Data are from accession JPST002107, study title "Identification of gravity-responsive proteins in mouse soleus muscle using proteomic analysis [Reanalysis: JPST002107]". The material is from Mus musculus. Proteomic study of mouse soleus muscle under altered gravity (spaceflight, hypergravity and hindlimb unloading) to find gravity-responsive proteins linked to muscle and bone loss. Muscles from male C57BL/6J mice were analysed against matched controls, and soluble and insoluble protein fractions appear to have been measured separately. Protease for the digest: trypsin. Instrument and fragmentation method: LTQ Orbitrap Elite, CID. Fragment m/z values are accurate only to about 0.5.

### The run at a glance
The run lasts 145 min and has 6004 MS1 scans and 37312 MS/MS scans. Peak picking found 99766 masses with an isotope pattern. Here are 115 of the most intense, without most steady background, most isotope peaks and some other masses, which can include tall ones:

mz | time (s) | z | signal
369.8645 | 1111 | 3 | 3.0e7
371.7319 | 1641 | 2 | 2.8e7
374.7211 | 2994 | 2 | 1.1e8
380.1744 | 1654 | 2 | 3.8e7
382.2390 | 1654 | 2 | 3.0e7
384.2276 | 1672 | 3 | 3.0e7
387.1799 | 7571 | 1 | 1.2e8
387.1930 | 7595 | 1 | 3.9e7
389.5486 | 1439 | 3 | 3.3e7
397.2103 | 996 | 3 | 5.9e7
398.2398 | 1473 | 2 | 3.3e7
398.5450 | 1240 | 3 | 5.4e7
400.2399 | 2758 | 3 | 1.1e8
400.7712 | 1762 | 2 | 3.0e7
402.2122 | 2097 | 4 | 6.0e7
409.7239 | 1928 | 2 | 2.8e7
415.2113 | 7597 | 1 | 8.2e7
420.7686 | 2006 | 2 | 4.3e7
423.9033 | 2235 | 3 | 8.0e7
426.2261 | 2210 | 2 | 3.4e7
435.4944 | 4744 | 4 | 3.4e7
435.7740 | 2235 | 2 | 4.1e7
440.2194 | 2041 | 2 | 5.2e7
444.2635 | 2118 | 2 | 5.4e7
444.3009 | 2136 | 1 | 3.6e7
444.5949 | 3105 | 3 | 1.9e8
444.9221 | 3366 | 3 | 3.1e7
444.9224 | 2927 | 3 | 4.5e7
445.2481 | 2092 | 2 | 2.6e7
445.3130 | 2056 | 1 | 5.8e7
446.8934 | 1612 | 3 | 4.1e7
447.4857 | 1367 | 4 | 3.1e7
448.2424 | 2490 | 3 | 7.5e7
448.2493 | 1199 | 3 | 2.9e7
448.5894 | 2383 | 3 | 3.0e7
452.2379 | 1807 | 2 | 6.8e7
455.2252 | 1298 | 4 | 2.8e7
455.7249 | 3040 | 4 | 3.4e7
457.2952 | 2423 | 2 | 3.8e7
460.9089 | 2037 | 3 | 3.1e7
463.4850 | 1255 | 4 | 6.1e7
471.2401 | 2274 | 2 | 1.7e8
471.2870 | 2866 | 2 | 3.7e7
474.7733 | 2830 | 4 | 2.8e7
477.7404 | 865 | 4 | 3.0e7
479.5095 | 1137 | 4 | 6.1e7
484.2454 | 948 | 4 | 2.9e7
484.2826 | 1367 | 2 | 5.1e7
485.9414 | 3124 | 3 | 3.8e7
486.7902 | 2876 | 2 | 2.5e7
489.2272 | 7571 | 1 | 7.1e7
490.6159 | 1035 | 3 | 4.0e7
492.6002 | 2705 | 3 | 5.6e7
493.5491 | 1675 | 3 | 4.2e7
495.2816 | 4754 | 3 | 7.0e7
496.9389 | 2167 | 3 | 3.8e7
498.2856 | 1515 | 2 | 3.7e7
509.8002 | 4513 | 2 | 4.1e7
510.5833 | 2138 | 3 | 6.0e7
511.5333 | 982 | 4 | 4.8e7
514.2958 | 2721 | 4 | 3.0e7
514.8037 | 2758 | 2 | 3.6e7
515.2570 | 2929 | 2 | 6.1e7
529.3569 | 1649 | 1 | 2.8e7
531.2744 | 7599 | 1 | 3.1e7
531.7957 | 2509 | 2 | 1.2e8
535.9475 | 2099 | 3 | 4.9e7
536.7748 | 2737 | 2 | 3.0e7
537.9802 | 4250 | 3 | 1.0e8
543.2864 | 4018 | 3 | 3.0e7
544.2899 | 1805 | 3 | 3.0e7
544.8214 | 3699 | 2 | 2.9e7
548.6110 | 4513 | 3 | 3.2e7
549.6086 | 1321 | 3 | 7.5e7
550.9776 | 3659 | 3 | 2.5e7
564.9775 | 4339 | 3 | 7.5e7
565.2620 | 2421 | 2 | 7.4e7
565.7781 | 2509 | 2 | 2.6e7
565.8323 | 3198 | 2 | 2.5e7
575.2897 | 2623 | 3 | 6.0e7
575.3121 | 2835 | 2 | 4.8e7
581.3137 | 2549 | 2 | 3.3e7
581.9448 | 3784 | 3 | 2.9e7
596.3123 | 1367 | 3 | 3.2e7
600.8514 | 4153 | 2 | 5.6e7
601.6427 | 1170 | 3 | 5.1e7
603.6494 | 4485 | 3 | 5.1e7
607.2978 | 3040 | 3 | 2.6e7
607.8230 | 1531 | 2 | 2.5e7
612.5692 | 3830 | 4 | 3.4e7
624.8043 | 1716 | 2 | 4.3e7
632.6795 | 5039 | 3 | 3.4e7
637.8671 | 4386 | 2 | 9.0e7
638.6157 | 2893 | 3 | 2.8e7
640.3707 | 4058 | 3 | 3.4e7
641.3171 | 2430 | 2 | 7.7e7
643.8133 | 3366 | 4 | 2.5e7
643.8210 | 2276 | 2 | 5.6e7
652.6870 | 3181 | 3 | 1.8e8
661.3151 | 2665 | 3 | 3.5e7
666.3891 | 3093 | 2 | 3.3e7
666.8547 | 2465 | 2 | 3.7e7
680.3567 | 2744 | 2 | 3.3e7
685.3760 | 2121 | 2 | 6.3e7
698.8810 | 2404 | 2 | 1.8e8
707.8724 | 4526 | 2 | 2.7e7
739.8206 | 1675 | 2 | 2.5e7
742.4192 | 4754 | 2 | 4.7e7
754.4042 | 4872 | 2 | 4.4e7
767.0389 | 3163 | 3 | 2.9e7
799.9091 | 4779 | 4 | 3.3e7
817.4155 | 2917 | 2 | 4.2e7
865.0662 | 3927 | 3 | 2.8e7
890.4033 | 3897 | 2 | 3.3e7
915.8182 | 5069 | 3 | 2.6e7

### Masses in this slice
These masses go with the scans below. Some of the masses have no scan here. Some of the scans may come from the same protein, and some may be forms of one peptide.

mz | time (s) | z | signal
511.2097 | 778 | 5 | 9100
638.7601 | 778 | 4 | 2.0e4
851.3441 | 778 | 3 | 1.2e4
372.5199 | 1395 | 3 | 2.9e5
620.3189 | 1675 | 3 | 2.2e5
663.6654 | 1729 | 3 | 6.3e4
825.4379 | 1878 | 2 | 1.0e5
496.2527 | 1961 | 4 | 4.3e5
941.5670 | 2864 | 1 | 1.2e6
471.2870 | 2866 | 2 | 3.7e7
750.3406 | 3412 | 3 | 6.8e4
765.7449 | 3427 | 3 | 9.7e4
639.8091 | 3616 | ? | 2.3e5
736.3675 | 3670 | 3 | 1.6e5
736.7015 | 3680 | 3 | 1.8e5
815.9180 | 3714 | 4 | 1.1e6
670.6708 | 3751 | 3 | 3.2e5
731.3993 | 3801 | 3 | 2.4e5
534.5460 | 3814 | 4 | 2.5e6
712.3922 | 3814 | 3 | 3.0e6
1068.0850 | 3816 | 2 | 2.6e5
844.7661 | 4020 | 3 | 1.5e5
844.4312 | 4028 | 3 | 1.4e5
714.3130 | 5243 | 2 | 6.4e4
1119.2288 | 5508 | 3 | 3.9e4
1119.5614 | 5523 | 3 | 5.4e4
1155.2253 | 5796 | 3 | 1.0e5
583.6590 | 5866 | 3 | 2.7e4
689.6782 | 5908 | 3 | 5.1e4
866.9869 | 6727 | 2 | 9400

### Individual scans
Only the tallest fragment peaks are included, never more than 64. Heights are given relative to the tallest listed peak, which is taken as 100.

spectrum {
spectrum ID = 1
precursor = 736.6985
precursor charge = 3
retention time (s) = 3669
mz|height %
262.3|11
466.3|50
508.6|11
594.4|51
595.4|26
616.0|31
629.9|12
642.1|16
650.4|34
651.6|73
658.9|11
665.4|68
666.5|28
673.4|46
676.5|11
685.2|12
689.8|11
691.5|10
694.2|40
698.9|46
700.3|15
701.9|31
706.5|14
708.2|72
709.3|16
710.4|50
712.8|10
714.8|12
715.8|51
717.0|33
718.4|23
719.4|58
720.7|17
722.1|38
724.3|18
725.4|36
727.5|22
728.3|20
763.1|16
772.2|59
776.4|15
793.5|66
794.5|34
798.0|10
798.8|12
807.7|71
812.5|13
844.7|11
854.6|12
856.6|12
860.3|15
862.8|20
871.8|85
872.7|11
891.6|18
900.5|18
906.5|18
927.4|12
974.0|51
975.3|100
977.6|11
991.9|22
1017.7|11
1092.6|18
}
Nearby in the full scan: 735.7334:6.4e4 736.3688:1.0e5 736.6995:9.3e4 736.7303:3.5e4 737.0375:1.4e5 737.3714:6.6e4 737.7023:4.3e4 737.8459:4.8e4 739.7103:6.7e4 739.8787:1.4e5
Proposed sequence: LSRLEEQ(+0.98)C(+57.02)VDALQAQGFSR (prob. 80%); LSR(+0.98)LEEQC(+57.02)VDALQAQGFSR (prob. 5%); anything else (prob. 15%)
The doubt is over which residue is modified.
Protein: 5-oxoprolinase (Oplah, Q8K010)
Interpreted peaks (first sequence): 262.3 y2; 466.3 y4; 594.4 y5; 595.4 y5 isotope; 665.4 y6; 666.5 y6 isotope; 676.5 y12++; 708.2 b12++; 710.4 b6-H2O; 776.4 y7-NH3; 793.5 y7; 794.5 y7 isotope; 807.7 b14++; 871.8 b15++; 891.6 b16-H2O++; 900.5 b16++; 906.5 y8; 974.0 b17++; 977.6 y9; 1017.7 b18++ or b8; 1092.6 y10

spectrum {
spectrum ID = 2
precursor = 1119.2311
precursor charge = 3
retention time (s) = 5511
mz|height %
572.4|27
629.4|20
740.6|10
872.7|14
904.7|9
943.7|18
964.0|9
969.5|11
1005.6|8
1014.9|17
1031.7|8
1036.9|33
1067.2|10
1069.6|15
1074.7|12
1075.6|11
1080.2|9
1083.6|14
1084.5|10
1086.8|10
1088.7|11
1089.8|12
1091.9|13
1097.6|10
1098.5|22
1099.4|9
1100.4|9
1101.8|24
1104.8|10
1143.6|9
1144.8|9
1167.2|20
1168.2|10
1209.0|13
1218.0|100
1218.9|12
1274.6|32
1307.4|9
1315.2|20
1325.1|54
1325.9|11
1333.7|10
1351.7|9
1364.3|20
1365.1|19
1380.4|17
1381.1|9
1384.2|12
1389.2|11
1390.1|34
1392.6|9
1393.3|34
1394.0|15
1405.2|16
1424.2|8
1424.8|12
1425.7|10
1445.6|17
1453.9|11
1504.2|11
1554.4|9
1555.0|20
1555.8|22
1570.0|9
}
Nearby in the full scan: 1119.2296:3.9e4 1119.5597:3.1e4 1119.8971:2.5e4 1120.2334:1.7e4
Proposed sequence: TFTTQETITNAETAKEWFLEAAK(+57.02)DPSAVAK (prob. 25%); TFTTQETITNAETAKEWFLEAAKD(+57.02)PSAVAK (prob. 10%); anything else (prob. 65%)
The doubt is over which residue is modified.
Protein: Glucose-6-phosphate isomerase (Gpi, P06745), if the peptide is right
Interpreted peaks (first sequence): 572.4 y6; 872.7 y8; 904.7 b8-H2O; 943.7 y9; 1014.9 y10; 1036.9 y28+++; 1074.7 y19++; 1143.6 y11; 1167.2 y21++; 1218.0 y22++; 1274.6 y23++; 1325.1 y24++; 1504.2 y27++; 1554.4 y28++; 1570.0 b28++

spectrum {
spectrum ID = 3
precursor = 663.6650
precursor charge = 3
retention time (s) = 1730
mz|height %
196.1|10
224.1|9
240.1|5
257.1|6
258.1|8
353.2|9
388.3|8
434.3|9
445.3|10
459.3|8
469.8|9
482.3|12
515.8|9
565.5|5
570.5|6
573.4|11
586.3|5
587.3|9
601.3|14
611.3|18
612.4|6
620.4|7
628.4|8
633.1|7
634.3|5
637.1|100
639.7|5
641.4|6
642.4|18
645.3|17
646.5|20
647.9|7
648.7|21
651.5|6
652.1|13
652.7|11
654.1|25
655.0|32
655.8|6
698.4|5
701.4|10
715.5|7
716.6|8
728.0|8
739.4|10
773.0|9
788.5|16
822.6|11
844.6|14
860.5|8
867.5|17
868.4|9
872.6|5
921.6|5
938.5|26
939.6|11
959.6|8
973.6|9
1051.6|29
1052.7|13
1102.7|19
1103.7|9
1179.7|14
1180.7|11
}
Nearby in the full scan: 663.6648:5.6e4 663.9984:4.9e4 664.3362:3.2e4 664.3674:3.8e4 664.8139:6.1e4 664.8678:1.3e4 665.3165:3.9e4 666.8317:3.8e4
Proposed sequence: YKENPDIVNQSQQAQAR (prob. 90%)
Protein: E3 ubiquitin-protein ligase ARIH2 (Arih2, Q9Z1K6)
Interpreted peaks: 445.3 y4; 515.8 y9++; 565.5 y10++; 573.4 y5; 601.3 b10++; 645.3 b11++; 701.4 y6; 728.0 y13++; 773.0 b13++; 788.5 y7; 860.5 b7; 872.6 b15++; 959.6 b8

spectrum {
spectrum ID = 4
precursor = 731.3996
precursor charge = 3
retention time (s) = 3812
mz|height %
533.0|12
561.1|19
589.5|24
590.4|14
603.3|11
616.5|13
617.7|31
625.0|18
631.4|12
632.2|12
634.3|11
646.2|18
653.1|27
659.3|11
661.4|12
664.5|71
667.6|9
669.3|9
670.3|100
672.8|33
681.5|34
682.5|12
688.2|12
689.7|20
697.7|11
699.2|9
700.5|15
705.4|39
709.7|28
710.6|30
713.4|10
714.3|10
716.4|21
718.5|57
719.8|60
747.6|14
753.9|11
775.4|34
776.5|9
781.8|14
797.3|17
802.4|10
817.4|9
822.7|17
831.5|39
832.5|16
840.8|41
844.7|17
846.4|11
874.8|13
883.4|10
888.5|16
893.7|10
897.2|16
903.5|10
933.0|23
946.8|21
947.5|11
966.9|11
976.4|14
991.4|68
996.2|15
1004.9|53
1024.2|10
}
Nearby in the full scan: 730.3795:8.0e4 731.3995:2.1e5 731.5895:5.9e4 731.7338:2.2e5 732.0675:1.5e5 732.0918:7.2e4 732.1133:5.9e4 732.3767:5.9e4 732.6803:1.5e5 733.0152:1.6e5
Proposed sequence: ALPGHLK(+57.02)PFETLLSQNQGGK (prob. 20%); ALPGH(+57.02)LKPFETLLSQNQGGK (prob. 10%); ALPGHLKPFE(+57.02)TLLSQNQGGK (prob. 5%); anything else (prob. 65%)
The doubt is over which residue is modified.
Protein: Glutathione S-transferase P 1 (Gstp1, P19157) (or a close relative), if the peptide is right
Interpreted peaks (first sequence): 589.5 b6; 625.0 b11++; 631.4 y6; 661.4 y12++; 670.3 y18+++; 681.5 b12++; 718.5 y7; 781.8 b14++; 831.5 y8; 832.5 y8 isotope; 966.9 b17++; 1004.9 y18++

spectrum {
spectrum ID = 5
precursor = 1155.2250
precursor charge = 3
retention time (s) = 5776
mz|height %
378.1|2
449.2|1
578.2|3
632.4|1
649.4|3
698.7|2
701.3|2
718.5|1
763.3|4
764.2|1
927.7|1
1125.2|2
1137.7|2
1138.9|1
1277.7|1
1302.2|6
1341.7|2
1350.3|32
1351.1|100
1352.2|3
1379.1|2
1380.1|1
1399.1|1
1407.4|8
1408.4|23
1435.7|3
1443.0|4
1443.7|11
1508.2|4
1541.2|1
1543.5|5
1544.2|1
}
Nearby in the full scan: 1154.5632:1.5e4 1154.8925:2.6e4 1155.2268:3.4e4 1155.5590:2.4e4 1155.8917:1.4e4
Proposed sequence: unknown

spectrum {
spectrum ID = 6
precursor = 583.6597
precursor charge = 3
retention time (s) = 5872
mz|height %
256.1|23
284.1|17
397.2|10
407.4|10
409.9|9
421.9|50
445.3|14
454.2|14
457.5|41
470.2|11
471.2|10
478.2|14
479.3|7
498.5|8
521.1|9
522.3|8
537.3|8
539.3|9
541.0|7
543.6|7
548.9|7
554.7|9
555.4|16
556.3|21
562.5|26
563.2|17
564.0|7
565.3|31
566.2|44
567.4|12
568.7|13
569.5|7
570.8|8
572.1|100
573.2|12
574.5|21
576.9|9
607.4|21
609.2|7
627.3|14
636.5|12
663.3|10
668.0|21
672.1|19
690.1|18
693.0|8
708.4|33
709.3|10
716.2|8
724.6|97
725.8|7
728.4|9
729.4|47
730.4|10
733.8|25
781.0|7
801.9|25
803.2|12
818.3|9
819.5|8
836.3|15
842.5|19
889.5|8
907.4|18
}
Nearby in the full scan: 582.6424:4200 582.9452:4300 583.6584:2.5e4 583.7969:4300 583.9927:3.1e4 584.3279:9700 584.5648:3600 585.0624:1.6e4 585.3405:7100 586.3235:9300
Proposed sequence: (+57.02)-ILLANFLAQTEALM(+15.99)K (prob. 60%); anything else (prob. 40%)
Protein: Glucose-6-phosphate isomerase (Gpi, P06745), if the peptide is right
Interpreted peaks: 256.1 a2; 284.1 b2; 397.2 b3; 407.4 y3; 421.9 b7++; 454.2 y8++; 457.5 b8++; 478.2 y4; 565.3 b5-NH3; 572.1 b10++; 607.4 y5; 636.5 b11++; 672.1 b12++; 708.4 y6; 709.3 y6 isotope; 724.6 y13-H2O++; 728.4 b13++; 729.4 b6; 730.4 b6 isotope; 781.0 y14-H2O++; 801.9 b14++; 836.3 y7; 842.5 b7; 907.4 y8

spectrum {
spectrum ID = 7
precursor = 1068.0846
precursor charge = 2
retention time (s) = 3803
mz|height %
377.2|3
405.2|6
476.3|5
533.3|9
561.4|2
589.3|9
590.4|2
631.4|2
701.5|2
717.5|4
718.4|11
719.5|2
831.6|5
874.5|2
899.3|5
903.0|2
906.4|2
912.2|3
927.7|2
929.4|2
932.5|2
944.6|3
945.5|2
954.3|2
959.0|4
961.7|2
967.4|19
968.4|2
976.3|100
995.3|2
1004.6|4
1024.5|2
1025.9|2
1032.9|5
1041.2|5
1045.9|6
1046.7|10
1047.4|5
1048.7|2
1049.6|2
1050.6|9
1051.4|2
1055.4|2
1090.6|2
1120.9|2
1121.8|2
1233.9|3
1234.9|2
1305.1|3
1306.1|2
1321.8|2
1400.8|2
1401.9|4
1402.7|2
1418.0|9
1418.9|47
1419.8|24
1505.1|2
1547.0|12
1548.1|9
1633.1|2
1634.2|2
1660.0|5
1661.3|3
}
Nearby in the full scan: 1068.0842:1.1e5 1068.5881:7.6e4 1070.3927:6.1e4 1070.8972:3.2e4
Proposed sequence: ALPGHLKPFETLLSQNQGGK (prob. 99%)
Protein: Glutathione S-transferase P 1 (Gstp1, P19157) (or a close relative)
Interpreted peaks: 476.3 b5; 561.4 a6; 589.3 b6; 590.4 b6 isotope; 631.4 y6; 717.5 b7; 718.4 y7; 719.5 y7 isotope; 831.6 y8; 899.3 y16++; 961.7 b9; 967.4 y18-H2O++; 976.3 y18++; 1032.9 y19++; 1305.1 b12; 1306.1 b12 isotope; 1401.9 y13-NH3; 1402.7 y13-NH3 isotope; 1418.0 b13; 1418.9 y13; 1419.8 y13 isotope; 1547.0 y14; 1548.1 y14 isotope; 1660.0 y15

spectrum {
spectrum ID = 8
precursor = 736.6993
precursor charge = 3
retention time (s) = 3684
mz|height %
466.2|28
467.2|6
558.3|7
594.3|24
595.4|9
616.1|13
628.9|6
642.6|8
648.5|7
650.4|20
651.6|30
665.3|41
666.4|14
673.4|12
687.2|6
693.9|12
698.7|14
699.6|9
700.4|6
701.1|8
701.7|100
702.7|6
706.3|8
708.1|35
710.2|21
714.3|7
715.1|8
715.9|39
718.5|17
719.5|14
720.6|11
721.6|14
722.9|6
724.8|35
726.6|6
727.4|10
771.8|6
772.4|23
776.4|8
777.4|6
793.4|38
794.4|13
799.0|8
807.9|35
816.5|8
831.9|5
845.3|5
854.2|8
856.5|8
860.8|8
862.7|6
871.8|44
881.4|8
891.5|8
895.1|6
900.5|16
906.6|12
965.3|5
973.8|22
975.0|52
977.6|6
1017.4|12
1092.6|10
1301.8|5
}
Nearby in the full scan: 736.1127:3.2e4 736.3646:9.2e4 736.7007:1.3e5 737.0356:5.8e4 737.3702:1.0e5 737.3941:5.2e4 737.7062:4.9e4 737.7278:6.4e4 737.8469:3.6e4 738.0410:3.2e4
Proposed sequence: LSRLEEQ(+0.98)C(+57.02)VDALQAQGFSR (prob. 60%); LSRLEEQC(+57.02)VDALQAQGFSR picked at isotope +1 (prob. 20%); anything else (prob. 20%)
Deamidation and a 13C precursor both add about 1 Da.
Protein: 5-oxoprolinase (Oplah, Q8K010), if the peptide is right
Interpreted peaks (first sequence): 466.2 y4; 467.2 y4 isotope; 594.3 y5; 595.4 y5 isotope; 665.3 y6; 666.4 y6 isotope; 708.1 b12++; 772.4 b13++; 776.4 y7-NH3; 793.4 y7; 794.4 y7 isotope; 799.0 b14-H2O++; 807.9 b14++; 871.8 b15++; 891.5 b16-H2O++; 900.5 b16++; 906.6 y8; 977.6 y9; 1017.4 b8 or b18++; 1092.6 y10

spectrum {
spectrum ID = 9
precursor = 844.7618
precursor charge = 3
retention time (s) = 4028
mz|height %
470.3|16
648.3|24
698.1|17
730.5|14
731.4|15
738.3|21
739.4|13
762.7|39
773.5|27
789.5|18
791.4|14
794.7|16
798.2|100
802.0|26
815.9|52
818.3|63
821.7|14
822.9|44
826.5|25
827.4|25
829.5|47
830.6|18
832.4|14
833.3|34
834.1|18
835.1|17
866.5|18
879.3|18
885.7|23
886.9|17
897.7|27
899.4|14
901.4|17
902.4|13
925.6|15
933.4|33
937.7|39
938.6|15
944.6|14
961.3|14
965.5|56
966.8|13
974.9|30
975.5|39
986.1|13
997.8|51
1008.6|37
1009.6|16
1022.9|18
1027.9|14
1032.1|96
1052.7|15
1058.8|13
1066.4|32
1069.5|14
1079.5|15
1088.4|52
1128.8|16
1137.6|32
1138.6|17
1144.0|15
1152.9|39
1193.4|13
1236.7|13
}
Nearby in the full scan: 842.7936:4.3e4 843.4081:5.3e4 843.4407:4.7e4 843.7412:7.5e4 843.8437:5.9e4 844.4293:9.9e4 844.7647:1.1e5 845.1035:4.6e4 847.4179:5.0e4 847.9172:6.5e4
Proposed sequence: GAVEIIFKGHQ(+0.98)DVEAAQAEYVEK (prob. 75%); anything else (prob. 25%)
Protein: Propionyl-CoA carboxylase beta chain, mitochondrial (Pccb, Q99MN9), if the peptide is right
Interpreted peaks: 470.3 b5; 730.5 b7; 738.3 y6; 762.7 b14++; 834.1 b16++; 866.5 y7; 933.4 b18++; 937.7 y8; 938.6 y8 isotope; 975.5 y17++; 1008.6 y9; 1009.6 y9 isotope; 1032.1 y18++; 1052.7 b10; 1137.6 y10; 1138.6 y10 isotope; 1152.9 y20++; 1236.7 y11

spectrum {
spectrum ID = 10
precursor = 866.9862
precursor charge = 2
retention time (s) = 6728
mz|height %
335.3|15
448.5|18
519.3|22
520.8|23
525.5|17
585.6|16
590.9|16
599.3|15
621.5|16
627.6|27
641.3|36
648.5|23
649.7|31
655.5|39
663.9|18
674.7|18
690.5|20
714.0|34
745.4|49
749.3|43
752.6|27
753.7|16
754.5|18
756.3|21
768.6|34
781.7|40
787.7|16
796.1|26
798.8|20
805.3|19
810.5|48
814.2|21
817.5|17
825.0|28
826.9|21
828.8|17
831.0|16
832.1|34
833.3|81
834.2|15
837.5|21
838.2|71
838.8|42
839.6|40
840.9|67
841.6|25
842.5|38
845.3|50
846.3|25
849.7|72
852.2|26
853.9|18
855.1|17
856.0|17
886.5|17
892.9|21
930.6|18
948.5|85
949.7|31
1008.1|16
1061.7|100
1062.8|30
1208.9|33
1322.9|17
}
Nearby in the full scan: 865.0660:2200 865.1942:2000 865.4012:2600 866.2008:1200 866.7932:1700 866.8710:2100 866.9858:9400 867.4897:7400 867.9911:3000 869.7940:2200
Proposed sequence: ILLANFLAQTEALM(+57.02)K (prob. 65%); ILLANFLAQTEALMK(+57.02) (prob. 10%); anything else (prob. 25%)
The doubt is over which residue is modified.
Protein: Glucose-6-phosphate isomerase (Gpi, P06745), if the peptide is right
Interpreted peaks (first sequence): 335.3 y2; 448.5 y3; 519.3 y4; 525.5 b5; 648.5 y5; 655.5 b6-NH3; 749.3 y6; 810.5 y14++; 930.6 y8-H2O; 948.5 y8; 1061.7 y9; 1062.8 y9 isotope; 1208.9 y10; 1322.9 y11

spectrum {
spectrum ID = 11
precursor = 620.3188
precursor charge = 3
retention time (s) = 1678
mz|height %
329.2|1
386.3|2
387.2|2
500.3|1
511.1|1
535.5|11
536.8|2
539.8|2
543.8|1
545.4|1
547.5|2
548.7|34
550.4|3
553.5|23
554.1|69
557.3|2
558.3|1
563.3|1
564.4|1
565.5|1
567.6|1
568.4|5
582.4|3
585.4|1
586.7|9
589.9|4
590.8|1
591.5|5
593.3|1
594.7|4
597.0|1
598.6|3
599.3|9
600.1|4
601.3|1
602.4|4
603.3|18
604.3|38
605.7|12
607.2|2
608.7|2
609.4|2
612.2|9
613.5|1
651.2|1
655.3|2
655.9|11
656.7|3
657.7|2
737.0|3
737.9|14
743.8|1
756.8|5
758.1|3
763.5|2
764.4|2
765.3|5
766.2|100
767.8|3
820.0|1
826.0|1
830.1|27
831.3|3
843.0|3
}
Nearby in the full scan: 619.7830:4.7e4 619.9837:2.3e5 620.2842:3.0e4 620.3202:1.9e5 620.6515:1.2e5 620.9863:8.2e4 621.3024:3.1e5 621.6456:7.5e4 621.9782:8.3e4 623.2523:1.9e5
Proposed sequence: no peptide assigned

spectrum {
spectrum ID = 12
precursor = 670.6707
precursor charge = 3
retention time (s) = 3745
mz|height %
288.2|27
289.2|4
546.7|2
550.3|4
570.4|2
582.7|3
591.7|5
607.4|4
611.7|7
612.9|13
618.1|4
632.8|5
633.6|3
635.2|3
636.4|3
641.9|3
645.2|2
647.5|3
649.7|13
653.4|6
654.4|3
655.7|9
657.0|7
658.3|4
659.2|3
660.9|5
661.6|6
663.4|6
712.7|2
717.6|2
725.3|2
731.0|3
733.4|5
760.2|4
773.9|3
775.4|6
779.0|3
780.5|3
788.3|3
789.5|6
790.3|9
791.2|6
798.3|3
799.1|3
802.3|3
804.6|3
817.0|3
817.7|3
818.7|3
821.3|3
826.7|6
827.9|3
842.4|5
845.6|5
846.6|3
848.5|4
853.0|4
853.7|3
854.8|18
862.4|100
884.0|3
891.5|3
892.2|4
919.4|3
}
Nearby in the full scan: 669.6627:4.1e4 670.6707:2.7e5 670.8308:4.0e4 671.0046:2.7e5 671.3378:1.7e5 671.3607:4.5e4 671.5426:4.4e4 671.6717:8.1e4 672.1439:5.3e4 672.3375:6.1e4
Proposed sequence: SSKELED(+57.02)MNQKLFDLR (prob. 25%); SSKELE(+57.02)DMNQKLFDLR (prob. 15%); SSKELEDMNQK(+57.02)LFDLR (prob. 15%); SSKELEDM(+57.02)NQKLFDLR (prob. 15%); anything else (prob. 30%)
The doubt is over which residue is modified.
Protein: Troponin I, fast skeletal muscle (Tnni2, P13412), if the peptide is right
Interpreted peaks (first sequence): 288.2 y2; 550.3 y4; 612.9 y14+++ or b15+++; 663.4 y5; 790.3 y12++; 854.8 y13++; 862.4 b14++

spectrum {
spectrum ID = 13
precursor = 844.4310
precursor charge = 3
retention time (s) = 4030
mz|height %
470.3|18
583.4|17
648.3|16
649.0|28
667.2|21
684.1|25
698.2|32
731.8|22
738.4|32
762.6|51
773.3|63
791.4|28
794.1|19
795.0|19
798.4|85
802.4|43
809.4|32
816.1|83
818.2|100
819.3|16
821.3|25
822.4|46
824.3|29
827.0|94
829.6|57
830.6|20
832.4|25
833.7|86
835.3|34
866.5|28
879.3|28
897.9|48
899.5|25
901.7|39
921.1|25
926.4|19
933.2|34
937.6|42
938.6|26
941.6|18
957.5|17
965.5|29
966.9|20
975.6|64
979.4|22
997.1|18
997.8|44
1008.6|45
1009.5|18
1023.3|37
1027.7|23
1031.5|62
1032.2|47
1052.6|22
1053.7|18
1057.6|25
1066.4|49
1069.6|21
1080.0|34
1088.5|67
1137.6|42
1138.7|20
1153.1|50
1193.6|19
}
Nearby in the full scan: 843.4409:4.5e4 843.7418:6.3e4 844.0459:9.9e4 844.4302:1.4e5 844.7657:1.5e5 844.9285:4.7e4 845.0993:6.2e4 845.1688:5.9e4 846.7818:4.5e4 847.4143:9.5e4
Proposed sequence: GAVEIIFKGHQDVEAAQAEYVEK (prob. 99%)
Protein: Propionyl-CoA carboxylase beta chain, mitochondrial (Pccb, Q99MN9)
Interpreted peaks: 470.3 b5; 583.4 b6; 648.3 b12++; 667.2 y5; 698.2 b13++; 738.4 y6; 762.6 b14++; 833.7 b16++; 866.5 y7; 897.9 b17++; 901.7 y16++; 933.2 b18++; 937.6 y8; 938.6 y8 isotope; 997.8 b19++; 1008.6 y9; 1009.5 y9 isotope; 1031.5 y18++; 1052.6 b10; 1053.7 b10 isotope; 1088.5 y19++; 1137.6 y10; 1138.7 y10 isotope; 1153.1 y20++

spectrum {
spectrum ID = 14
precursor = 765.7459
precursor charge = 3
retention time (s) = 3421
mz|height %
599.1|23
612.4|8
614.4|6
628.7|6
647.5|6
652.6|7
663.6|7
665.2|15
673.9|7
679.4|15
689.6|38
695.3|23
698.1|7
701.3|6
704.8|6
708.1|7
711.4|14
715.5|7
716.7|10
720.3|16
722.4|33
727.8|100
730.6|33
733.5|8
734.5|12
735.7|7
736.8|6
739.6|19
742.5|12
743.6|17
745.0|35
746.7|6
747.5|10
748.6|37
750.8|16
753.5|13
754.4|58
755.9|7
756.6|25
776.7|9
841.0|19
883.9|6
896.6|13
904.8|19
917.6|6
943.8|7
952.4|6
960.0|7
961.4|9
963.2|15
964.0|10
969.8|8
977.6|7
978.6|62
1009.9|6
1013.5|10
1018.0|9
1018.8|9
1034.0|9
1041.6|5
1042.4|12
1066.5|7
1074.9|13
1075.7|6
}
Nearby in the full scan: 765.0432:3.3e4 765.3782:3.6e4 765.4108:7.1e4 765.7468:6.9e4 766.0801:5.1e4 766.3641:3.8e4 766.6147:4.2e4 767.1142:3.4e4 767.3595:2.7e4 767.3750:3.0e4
Proposed sequence: NPQFQKLLEWHRAN(+0.98)SANLK (prob. 35%); NPQFQKLLEWHRANSAN(+0.98)LK (prob. 35%); NPQFQKLLEWHRANSANLK picked at isotope +1 (prob. 20%)
Deamidation and a 13C precursor both add about 1 Da.
Protein: Glucose-6-phosphate isomerase (Gpi, P06745)
Interpreted peaks (first sequence): 711.4 b11++ or y12-H2O++; 720.3 y12++; 727.8 y18+++; 841.0 y14++; 904.8 y15++; 978.6 y16++; 1018.8 b17++

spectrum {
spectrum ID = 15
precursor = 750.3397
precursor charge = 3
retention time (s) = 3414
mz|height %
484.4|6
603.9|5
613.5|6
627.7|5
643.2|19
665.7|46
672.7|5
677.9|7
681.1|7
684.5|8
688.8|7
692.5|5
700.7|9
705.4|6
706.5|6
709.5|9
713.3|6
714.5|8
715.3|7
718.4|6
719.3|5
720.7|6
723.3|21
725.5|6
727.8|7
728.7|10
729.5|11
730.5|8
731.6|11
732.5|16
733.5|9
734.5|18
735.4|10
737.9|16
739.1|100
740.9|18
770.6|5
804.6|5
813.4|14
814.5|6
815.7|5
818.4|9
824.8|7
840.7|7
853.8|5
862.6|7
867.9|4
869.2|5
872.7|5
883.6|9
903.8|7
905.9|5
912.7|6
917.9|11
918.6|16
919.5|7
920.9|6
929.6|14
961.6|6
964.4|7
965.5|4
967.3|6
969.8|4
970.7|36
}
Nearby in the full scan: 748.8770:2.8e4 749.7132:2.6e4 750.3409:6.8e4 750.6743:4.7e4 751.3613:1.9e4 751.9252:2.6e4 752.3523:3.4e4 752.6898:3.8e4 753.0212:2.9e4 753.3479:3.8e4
Proposed sequence: DTEGKSWC(+57.02)PDC(+57.02)VEAEPVIR picked at isotope +1 (prob. 80%); anything else (prob. 20%)
Protein: Thioredoxin domain-containing protein 17 (Txndc17, Q9CQM5), if the peptide is right
Interpreted peaks: 484.4 y4; 613.5 y5; 643.2 y11++; 684.5 y6; 709.5 b12-H2O++; 813.4 y7; 814.5 y7 isotope; 818.4 b14++; 964.4 b8; 965.5 b8 isotope

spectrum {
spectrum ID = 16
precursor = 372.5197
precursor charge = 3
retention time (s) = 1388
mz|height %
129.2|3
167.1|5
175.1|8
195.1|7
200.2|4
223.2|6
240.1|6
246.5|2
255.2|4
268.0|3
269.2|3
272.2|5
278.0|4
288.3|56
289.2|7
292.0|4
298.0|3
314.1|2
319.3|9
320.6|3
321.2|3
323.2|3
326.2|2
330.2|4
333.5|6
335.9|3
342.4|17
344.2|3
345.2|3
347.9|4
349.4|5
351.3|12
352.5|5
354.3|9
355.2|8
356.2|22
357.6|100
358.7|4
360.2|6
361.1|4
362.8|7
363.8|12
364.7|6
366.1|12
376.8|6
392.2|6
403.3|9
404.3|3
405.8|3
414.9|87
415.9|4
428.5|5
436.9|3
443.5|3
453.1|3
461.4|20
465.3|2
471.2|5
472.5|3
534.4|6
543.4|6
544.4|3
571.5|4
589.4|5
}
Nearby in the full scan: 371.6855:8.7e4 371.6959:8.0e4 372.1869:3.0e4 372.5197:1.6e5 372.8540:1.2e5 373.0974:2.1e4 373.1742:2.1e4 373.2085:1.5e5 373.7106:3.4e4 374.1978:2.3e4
Proposed sequence: (+57.02)-HKVC(+57.02)MDLR (prob. 60%); H(+57.02)KVC(+57.02)MDLR (prob. 25%); anything else (prob. 15%)
The doubt is over which residue is modified.
Protein: Troponin I, fast skeletal muscle (Tnni2, P13412)
Interpreted peaks (first sequence): 167.1 a1; 175.1 y1; 195.1 b1; 288.3 y2; 323.2 b2; 357.6 b5++; 403.3 y3; 414.9 b6++; 461.4 y7++; 534.4 y4

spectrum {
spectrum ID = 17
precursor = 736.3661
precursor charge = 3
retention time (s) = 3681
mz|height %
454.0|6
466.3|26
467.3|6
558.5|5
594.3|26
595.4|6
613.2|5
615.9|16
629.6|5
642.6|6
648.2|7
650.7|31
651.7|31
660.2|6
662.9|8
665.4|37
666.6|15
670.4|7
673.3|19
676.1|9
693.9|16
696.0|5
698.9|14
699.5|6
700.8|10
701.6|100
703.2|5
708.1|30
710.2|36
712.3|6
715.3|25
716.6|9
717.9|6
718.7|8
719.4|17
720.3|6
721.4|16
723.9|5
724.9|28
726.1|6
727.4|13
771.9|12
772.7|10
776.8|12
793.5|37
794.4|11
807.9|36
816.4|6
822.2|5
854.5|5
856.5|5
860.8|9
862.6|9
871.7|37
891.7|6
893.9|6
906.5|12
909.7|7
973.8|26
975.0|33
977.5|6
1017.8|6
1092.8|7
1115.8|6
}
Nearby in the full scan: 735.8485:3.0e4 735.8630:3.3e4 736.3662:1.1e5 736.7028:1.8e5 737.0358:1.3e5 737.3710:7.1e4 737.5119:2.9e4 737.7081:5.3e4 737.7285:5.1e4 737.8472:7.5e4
Proposed sequence: LSRLEEQC(+57.02)VDALQAQGFSR (prob. 99%)
Protein: 5-oxoprolinase (Oplah, Q8K010)
Interpreted peaks: 466.3 y4; 467.3 y4 isotope; 558.5 b9++; 594.3 y5; 595.4 y5 isotope; 615.9 b10++; 651.7 b11++; 665.4 y6; 666.6 y6 isotope; 698.9 b12-H2O++ or y18+++; 708.1 b12++; 771.9 b13++; 793.5 y7; 794.4 y7 isotope; 807.9 b14++; 856.5 b7; 862.6 b15-H2O++; 871.7 b15++; 906.5 y8; 973.8 b17++; 977.5 y9

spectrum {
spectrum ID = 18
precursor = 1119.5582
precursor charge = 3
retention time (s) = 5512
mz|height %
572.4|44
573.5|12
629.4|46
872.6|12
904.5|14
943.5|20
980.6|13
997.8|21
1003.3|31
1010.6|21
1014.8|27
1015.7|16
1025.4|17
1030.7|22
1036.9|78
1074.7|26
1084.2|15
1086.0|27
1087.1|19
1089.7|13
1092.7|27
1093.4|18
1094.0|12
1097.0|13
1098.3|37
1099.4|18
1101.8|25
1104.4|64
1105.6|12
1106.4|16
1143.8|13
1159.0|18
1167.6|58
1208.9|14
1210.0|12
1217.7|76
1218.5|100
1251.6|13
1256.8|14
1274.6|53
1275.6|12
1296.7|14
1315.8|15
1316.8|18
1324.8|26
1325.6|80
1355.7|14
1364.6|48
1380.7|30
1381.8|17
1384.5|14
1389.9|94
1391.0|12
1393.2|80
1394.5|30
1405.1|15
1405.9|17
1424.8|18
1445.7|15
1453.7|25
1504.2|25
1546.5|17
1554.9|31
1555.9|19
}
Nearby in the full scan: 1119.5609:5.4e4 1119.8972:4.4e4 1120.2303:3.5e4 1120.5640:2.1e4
Proposed sequence: TFTTQETITNAETAKEWFLEAAK(+58.01)DPSAVAK (prob. 35%); anything else (prob. 65%)
Protein: Glucose-6-phosphate isomerase (Gpi, P06745), if the peptide is right
Interpreted peaks: 572.4 y6; 573.5 y6 isotope; 629.4 y12++; 904.5 b8-H2O; 1003.3 y27+++; 1010.6 y18++; 1036.9 y28+++; 1086.0 y29+++; 1098.3 b19-H2O++; 1167.6 y21++; 1218.5 y22++; 1274.6 y23++; 1325.6 y24++; 1389.9 y25++; 1393.2 b24++; 1453.7 y26++; 1504.2 y27++; 1554.9 y28++

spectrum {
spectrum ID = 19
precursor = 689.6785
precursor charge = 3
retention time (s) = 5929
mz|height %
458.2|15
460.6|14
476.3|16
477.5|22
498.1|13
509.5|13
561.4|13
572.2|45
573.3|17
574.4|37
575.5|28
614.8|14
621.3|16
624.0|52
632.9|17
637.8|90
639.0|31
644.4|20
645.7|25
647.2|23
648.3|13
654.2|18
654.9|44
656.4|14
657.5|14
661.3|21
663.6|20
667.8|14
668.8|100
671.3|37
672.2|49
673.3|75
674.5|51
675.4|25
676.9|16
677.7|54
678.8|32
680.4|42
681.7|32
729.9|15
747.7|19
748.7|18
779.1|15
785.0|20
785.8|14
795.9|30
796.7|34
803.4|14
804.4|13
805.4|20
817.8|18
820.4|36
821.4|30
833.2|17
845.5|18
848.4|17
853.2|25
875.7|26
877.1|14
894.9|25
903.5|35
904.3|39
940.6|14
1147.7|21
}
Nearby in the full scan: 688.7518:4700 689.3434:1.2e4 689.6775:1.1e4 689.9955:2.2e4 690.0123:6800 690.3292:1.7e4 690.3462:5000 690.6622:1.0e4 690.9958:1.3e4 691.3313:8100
Proposed sequence: unknown

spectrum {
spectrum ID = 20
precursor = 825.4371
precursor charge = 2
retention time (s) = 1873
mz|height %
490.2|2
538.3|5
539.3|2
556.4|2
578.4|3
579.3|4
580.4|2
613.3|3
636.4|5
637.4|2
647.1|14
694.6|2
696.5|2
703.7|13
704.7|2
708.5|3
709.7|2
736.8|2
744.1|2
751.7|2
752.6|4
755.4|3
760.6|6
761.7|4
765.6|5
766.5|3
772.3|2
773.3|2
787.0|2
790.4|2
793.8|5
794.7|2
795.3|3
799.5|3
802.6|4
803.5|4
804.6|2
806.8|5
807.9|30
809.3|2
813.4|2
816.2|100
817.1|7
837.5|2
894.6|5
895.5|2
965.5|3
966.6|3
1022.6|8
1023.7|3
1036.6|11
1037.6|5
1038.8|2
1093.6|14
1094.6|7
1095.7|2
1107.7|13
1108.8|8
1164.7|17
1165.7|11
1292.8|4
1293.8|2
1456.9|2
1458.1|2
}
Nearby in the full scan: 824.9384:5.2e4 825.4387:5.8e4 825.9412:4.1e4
Proposed sequence: (+43.01)-EALKKYLFYFER (prob. 50%); anything else (prob. 50%)
Protein: E3 ubiquitin-protein ligase ARIH2 (Arih2, Q9Z1K6), if the peptide is right
Interpreted peaks: 613.3 b5; 816.2 precursor-H2O++; 1036.6 b8

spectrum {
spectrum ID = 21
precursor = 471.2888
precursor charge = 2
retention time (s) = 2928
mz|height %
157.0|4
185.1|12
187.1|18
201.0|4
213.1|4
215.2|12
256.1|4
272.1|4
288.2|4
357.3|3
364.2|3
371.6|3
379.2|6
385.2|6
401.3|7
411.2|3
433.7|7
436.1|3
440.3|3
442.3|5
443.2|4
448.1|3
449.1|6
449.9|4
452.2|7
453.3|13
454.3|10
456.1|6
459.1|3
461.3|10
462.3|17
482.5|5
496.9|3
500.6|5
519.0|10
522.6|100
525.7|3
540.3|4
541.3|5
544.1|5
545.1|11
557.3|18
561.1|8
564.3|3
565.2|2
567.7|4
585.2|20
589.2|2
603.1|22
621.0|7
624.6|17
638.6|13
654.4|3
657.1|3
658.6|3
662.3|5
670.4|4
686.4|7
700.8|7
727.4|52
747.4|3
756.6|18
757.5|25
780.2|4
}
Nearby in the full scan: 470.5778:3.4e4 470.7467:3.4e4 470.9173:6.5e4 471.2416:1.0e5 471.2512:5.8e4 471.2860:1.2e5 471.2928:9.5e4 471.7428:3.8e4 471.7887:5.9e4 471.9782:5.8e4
Proposed sequence: ALAEGVLLR (prob. 85%); anything else (prob. 15%)
Interpreted peaks: 185.1 b2; 256.1 b3; 288.2 y2; 385.2 b4; 401.3 y3; 442.3 b5; 462.3 precursor-H2O++; 541.3 b6; 557.3 y5; 654.4 b7; 686.4 y6; 757.5 y7

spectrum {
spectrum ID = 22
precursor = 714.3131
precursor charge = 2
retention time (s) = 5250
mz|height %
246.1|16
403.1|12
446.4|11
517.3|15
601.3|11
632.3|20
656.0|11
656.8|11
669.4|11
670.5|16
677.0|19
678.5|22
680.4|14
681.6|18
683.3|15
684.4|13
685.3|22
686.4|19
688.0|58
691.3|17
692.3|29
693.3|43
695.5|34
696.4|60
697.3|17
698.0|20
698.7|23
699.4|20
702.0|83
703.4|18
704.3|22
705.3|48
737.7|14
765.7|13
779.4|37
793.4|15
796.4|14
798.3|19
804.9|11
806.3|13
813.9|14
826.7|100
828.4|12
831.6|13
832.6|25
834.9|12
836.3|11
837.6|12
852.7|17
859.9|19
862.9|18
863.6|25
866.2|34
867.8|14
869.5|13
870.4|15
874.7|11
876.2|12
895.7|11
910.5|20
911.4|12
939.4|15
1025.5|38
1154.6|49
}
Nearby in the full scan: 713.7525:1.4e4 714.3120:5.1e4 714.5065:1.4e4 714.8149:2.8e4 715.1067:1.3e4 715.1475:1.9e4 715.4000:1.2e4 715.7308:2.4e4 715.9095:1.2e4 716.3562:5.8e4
Proposed sequence: C(+57.02)LEDMFDALEGK (prob. 99%)
Protein: Carnitine O-palmitoyltransferase 2, mitochondrial (Cpt2, P52825)
Interpreted peaks: 246.1 a2; 403.1 b3; 446.4 y4; 517.3 y5; 632.3 y6; 705.3 precursor-H2O++; 779.4 y7; 796.4 b6; 910.5 y8; 1025.5 y9; 1154.6 y10

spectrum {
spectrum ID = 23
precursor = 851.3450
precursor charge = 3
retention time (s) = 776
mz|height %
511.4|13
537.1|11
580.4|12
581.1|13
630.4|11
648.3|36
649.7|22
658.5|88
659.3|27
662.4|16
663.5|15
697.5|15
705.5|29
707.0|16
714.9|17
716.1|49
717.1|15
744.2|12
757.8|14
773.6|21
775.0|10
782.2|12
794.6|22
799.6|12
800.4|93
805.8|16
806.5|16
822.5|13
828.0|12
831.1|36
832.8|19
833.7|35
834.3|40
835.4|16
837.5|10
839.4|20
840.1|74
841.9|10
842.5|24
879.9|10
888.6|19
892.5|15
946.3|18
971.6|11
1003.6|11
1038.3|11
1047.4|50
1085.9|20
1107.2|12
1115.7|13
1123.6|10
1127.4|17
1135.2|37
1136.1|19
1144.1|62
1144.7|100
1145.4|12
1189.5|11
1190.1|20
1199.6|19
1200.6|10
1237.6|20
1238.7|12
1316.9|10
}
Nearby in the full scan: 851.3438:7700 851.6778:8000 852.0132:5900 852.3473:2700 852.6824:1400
Proposed sequence: HQGHSDDDDDDGVSTEHGHQAHR (prob. 99%)
Protein: Histidine-rich calcium-binding protein (Hrc, Q9WVE4)
Interpreted peaks: 511.4 y4; 648.3 y5; 658.5 y12++; 662.4 b6; 697.5 b13++; 705.5 y6; 716.1 y13++; 773.6 y14++; 831.1 y15++; 842.5 y7; 888.6 y16++; 892.5 b8; 946.3 y17++; 971.6 y8; 1003.6 y18++; 1047.4 y19++; 1115.7 y20++; 1144.1 y21++; 1189.5 b22++; 1237.6 b11; 1238.7 b11 isotope

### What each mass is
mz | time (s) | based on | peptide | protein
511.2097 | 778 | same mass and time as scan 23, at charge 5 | HQGHSDDDDDDGVSTEHGHQAHR | Hrc
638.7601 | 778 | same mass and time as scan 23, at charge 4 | HQGHSDDDDDDGVSTEHGHQAHR | Hrc
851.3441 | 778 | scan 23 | HQGHSDDDDDDGVSTEHGHQAHR | Hrc
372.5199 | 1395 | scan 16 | (+57.02)-HKVC(+57.02)MDLR (site uncertain) | Tnni2
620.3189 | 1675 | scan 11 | no label | -
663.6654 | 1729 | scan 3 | YKENPDIVNQSQQAQAR | Arih2
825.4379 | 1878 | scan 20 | (+43.01)-EALKKYLFYFER (only a guess) | Arih2, if the peptide is right
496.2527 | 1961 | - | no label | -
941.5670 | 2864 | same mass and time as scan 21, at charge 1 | ALAEGVLLR | -
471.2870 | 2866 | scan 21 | ALAEGVLLR | -
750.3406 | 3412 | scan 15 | DTEGKSWC(+57.02)PDC(+57.02)VEAEPVIR picked at isotope +1 (uncertain) | Txndc17, if the peptide is right
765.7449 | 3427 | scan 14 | NPQFQKLLEWHRAN(+0.98)SANLK (uncertain) | Gpi
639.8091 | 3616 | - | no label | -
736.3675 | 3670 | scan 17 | LSRLEEQC(+57.02)VDALQAQGFSR | Oplah
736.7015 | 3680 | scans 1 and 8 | LSRLEEQ(+0.98)C(+57.02)VDALQAQGFSR (site uncertain) | Oplah
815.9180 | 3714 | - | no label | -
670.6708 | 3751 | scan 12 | SSKELED(+57.02)MNQKLFDLR (only a guess) | Tnni2, if the peptide is right
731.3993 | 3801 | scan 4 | ALPGHLK(+57.02)PFETLLSQNQGGK (only a guess) | Gstp1 (or a close relative), if the peptide is right
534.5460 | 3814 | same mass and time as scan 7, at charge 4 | ALPGHLKPFETLLSQNQGGK | Gstp1 (or a close relative)
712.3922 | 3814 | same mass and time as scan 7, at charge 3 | ALPGHLKPFETLLSQNQGGK | Gstp1 (or a close relative)
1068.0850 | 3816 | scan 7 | ALPGHLKPFETLLSQNQGGK | Gstp1 (or a close relative)
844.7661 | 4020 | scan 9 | GAVEIIFKGHQ(+0.98)DVEAAQAEYVEK (uncertain) | Pccb, if the peptide is right
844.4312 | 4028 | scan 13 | GAVEIIFKGHQDVEAAQAEYVEK | Pccb
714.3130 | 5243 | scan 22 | C(+57.02)LEDMFDALEGK | Cpt2
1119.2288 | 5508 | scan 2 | TFTTQETITNAETAKEWFLEAAK(+57.02)DPSAVAK (only a guess) | Gpi, if the peptide is right
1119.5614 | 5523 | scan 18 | TFTTQETITNAETAKEWFLEAAK(+58.01)DPSAVAK (only a guess) | Gpi, if the peptide is right
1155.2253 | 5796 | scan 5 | no label | -
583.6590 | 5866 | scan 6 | (+57.02)-ILLANFLAQTEALM(+15.99)K (uncertain) | Gpi, if the peptide is right
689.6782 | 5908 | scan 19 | no label | -
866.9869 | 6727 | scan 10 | ILLANFLAQTEALM(+57.02)K (uncertain) | Gpi, if the peptide is right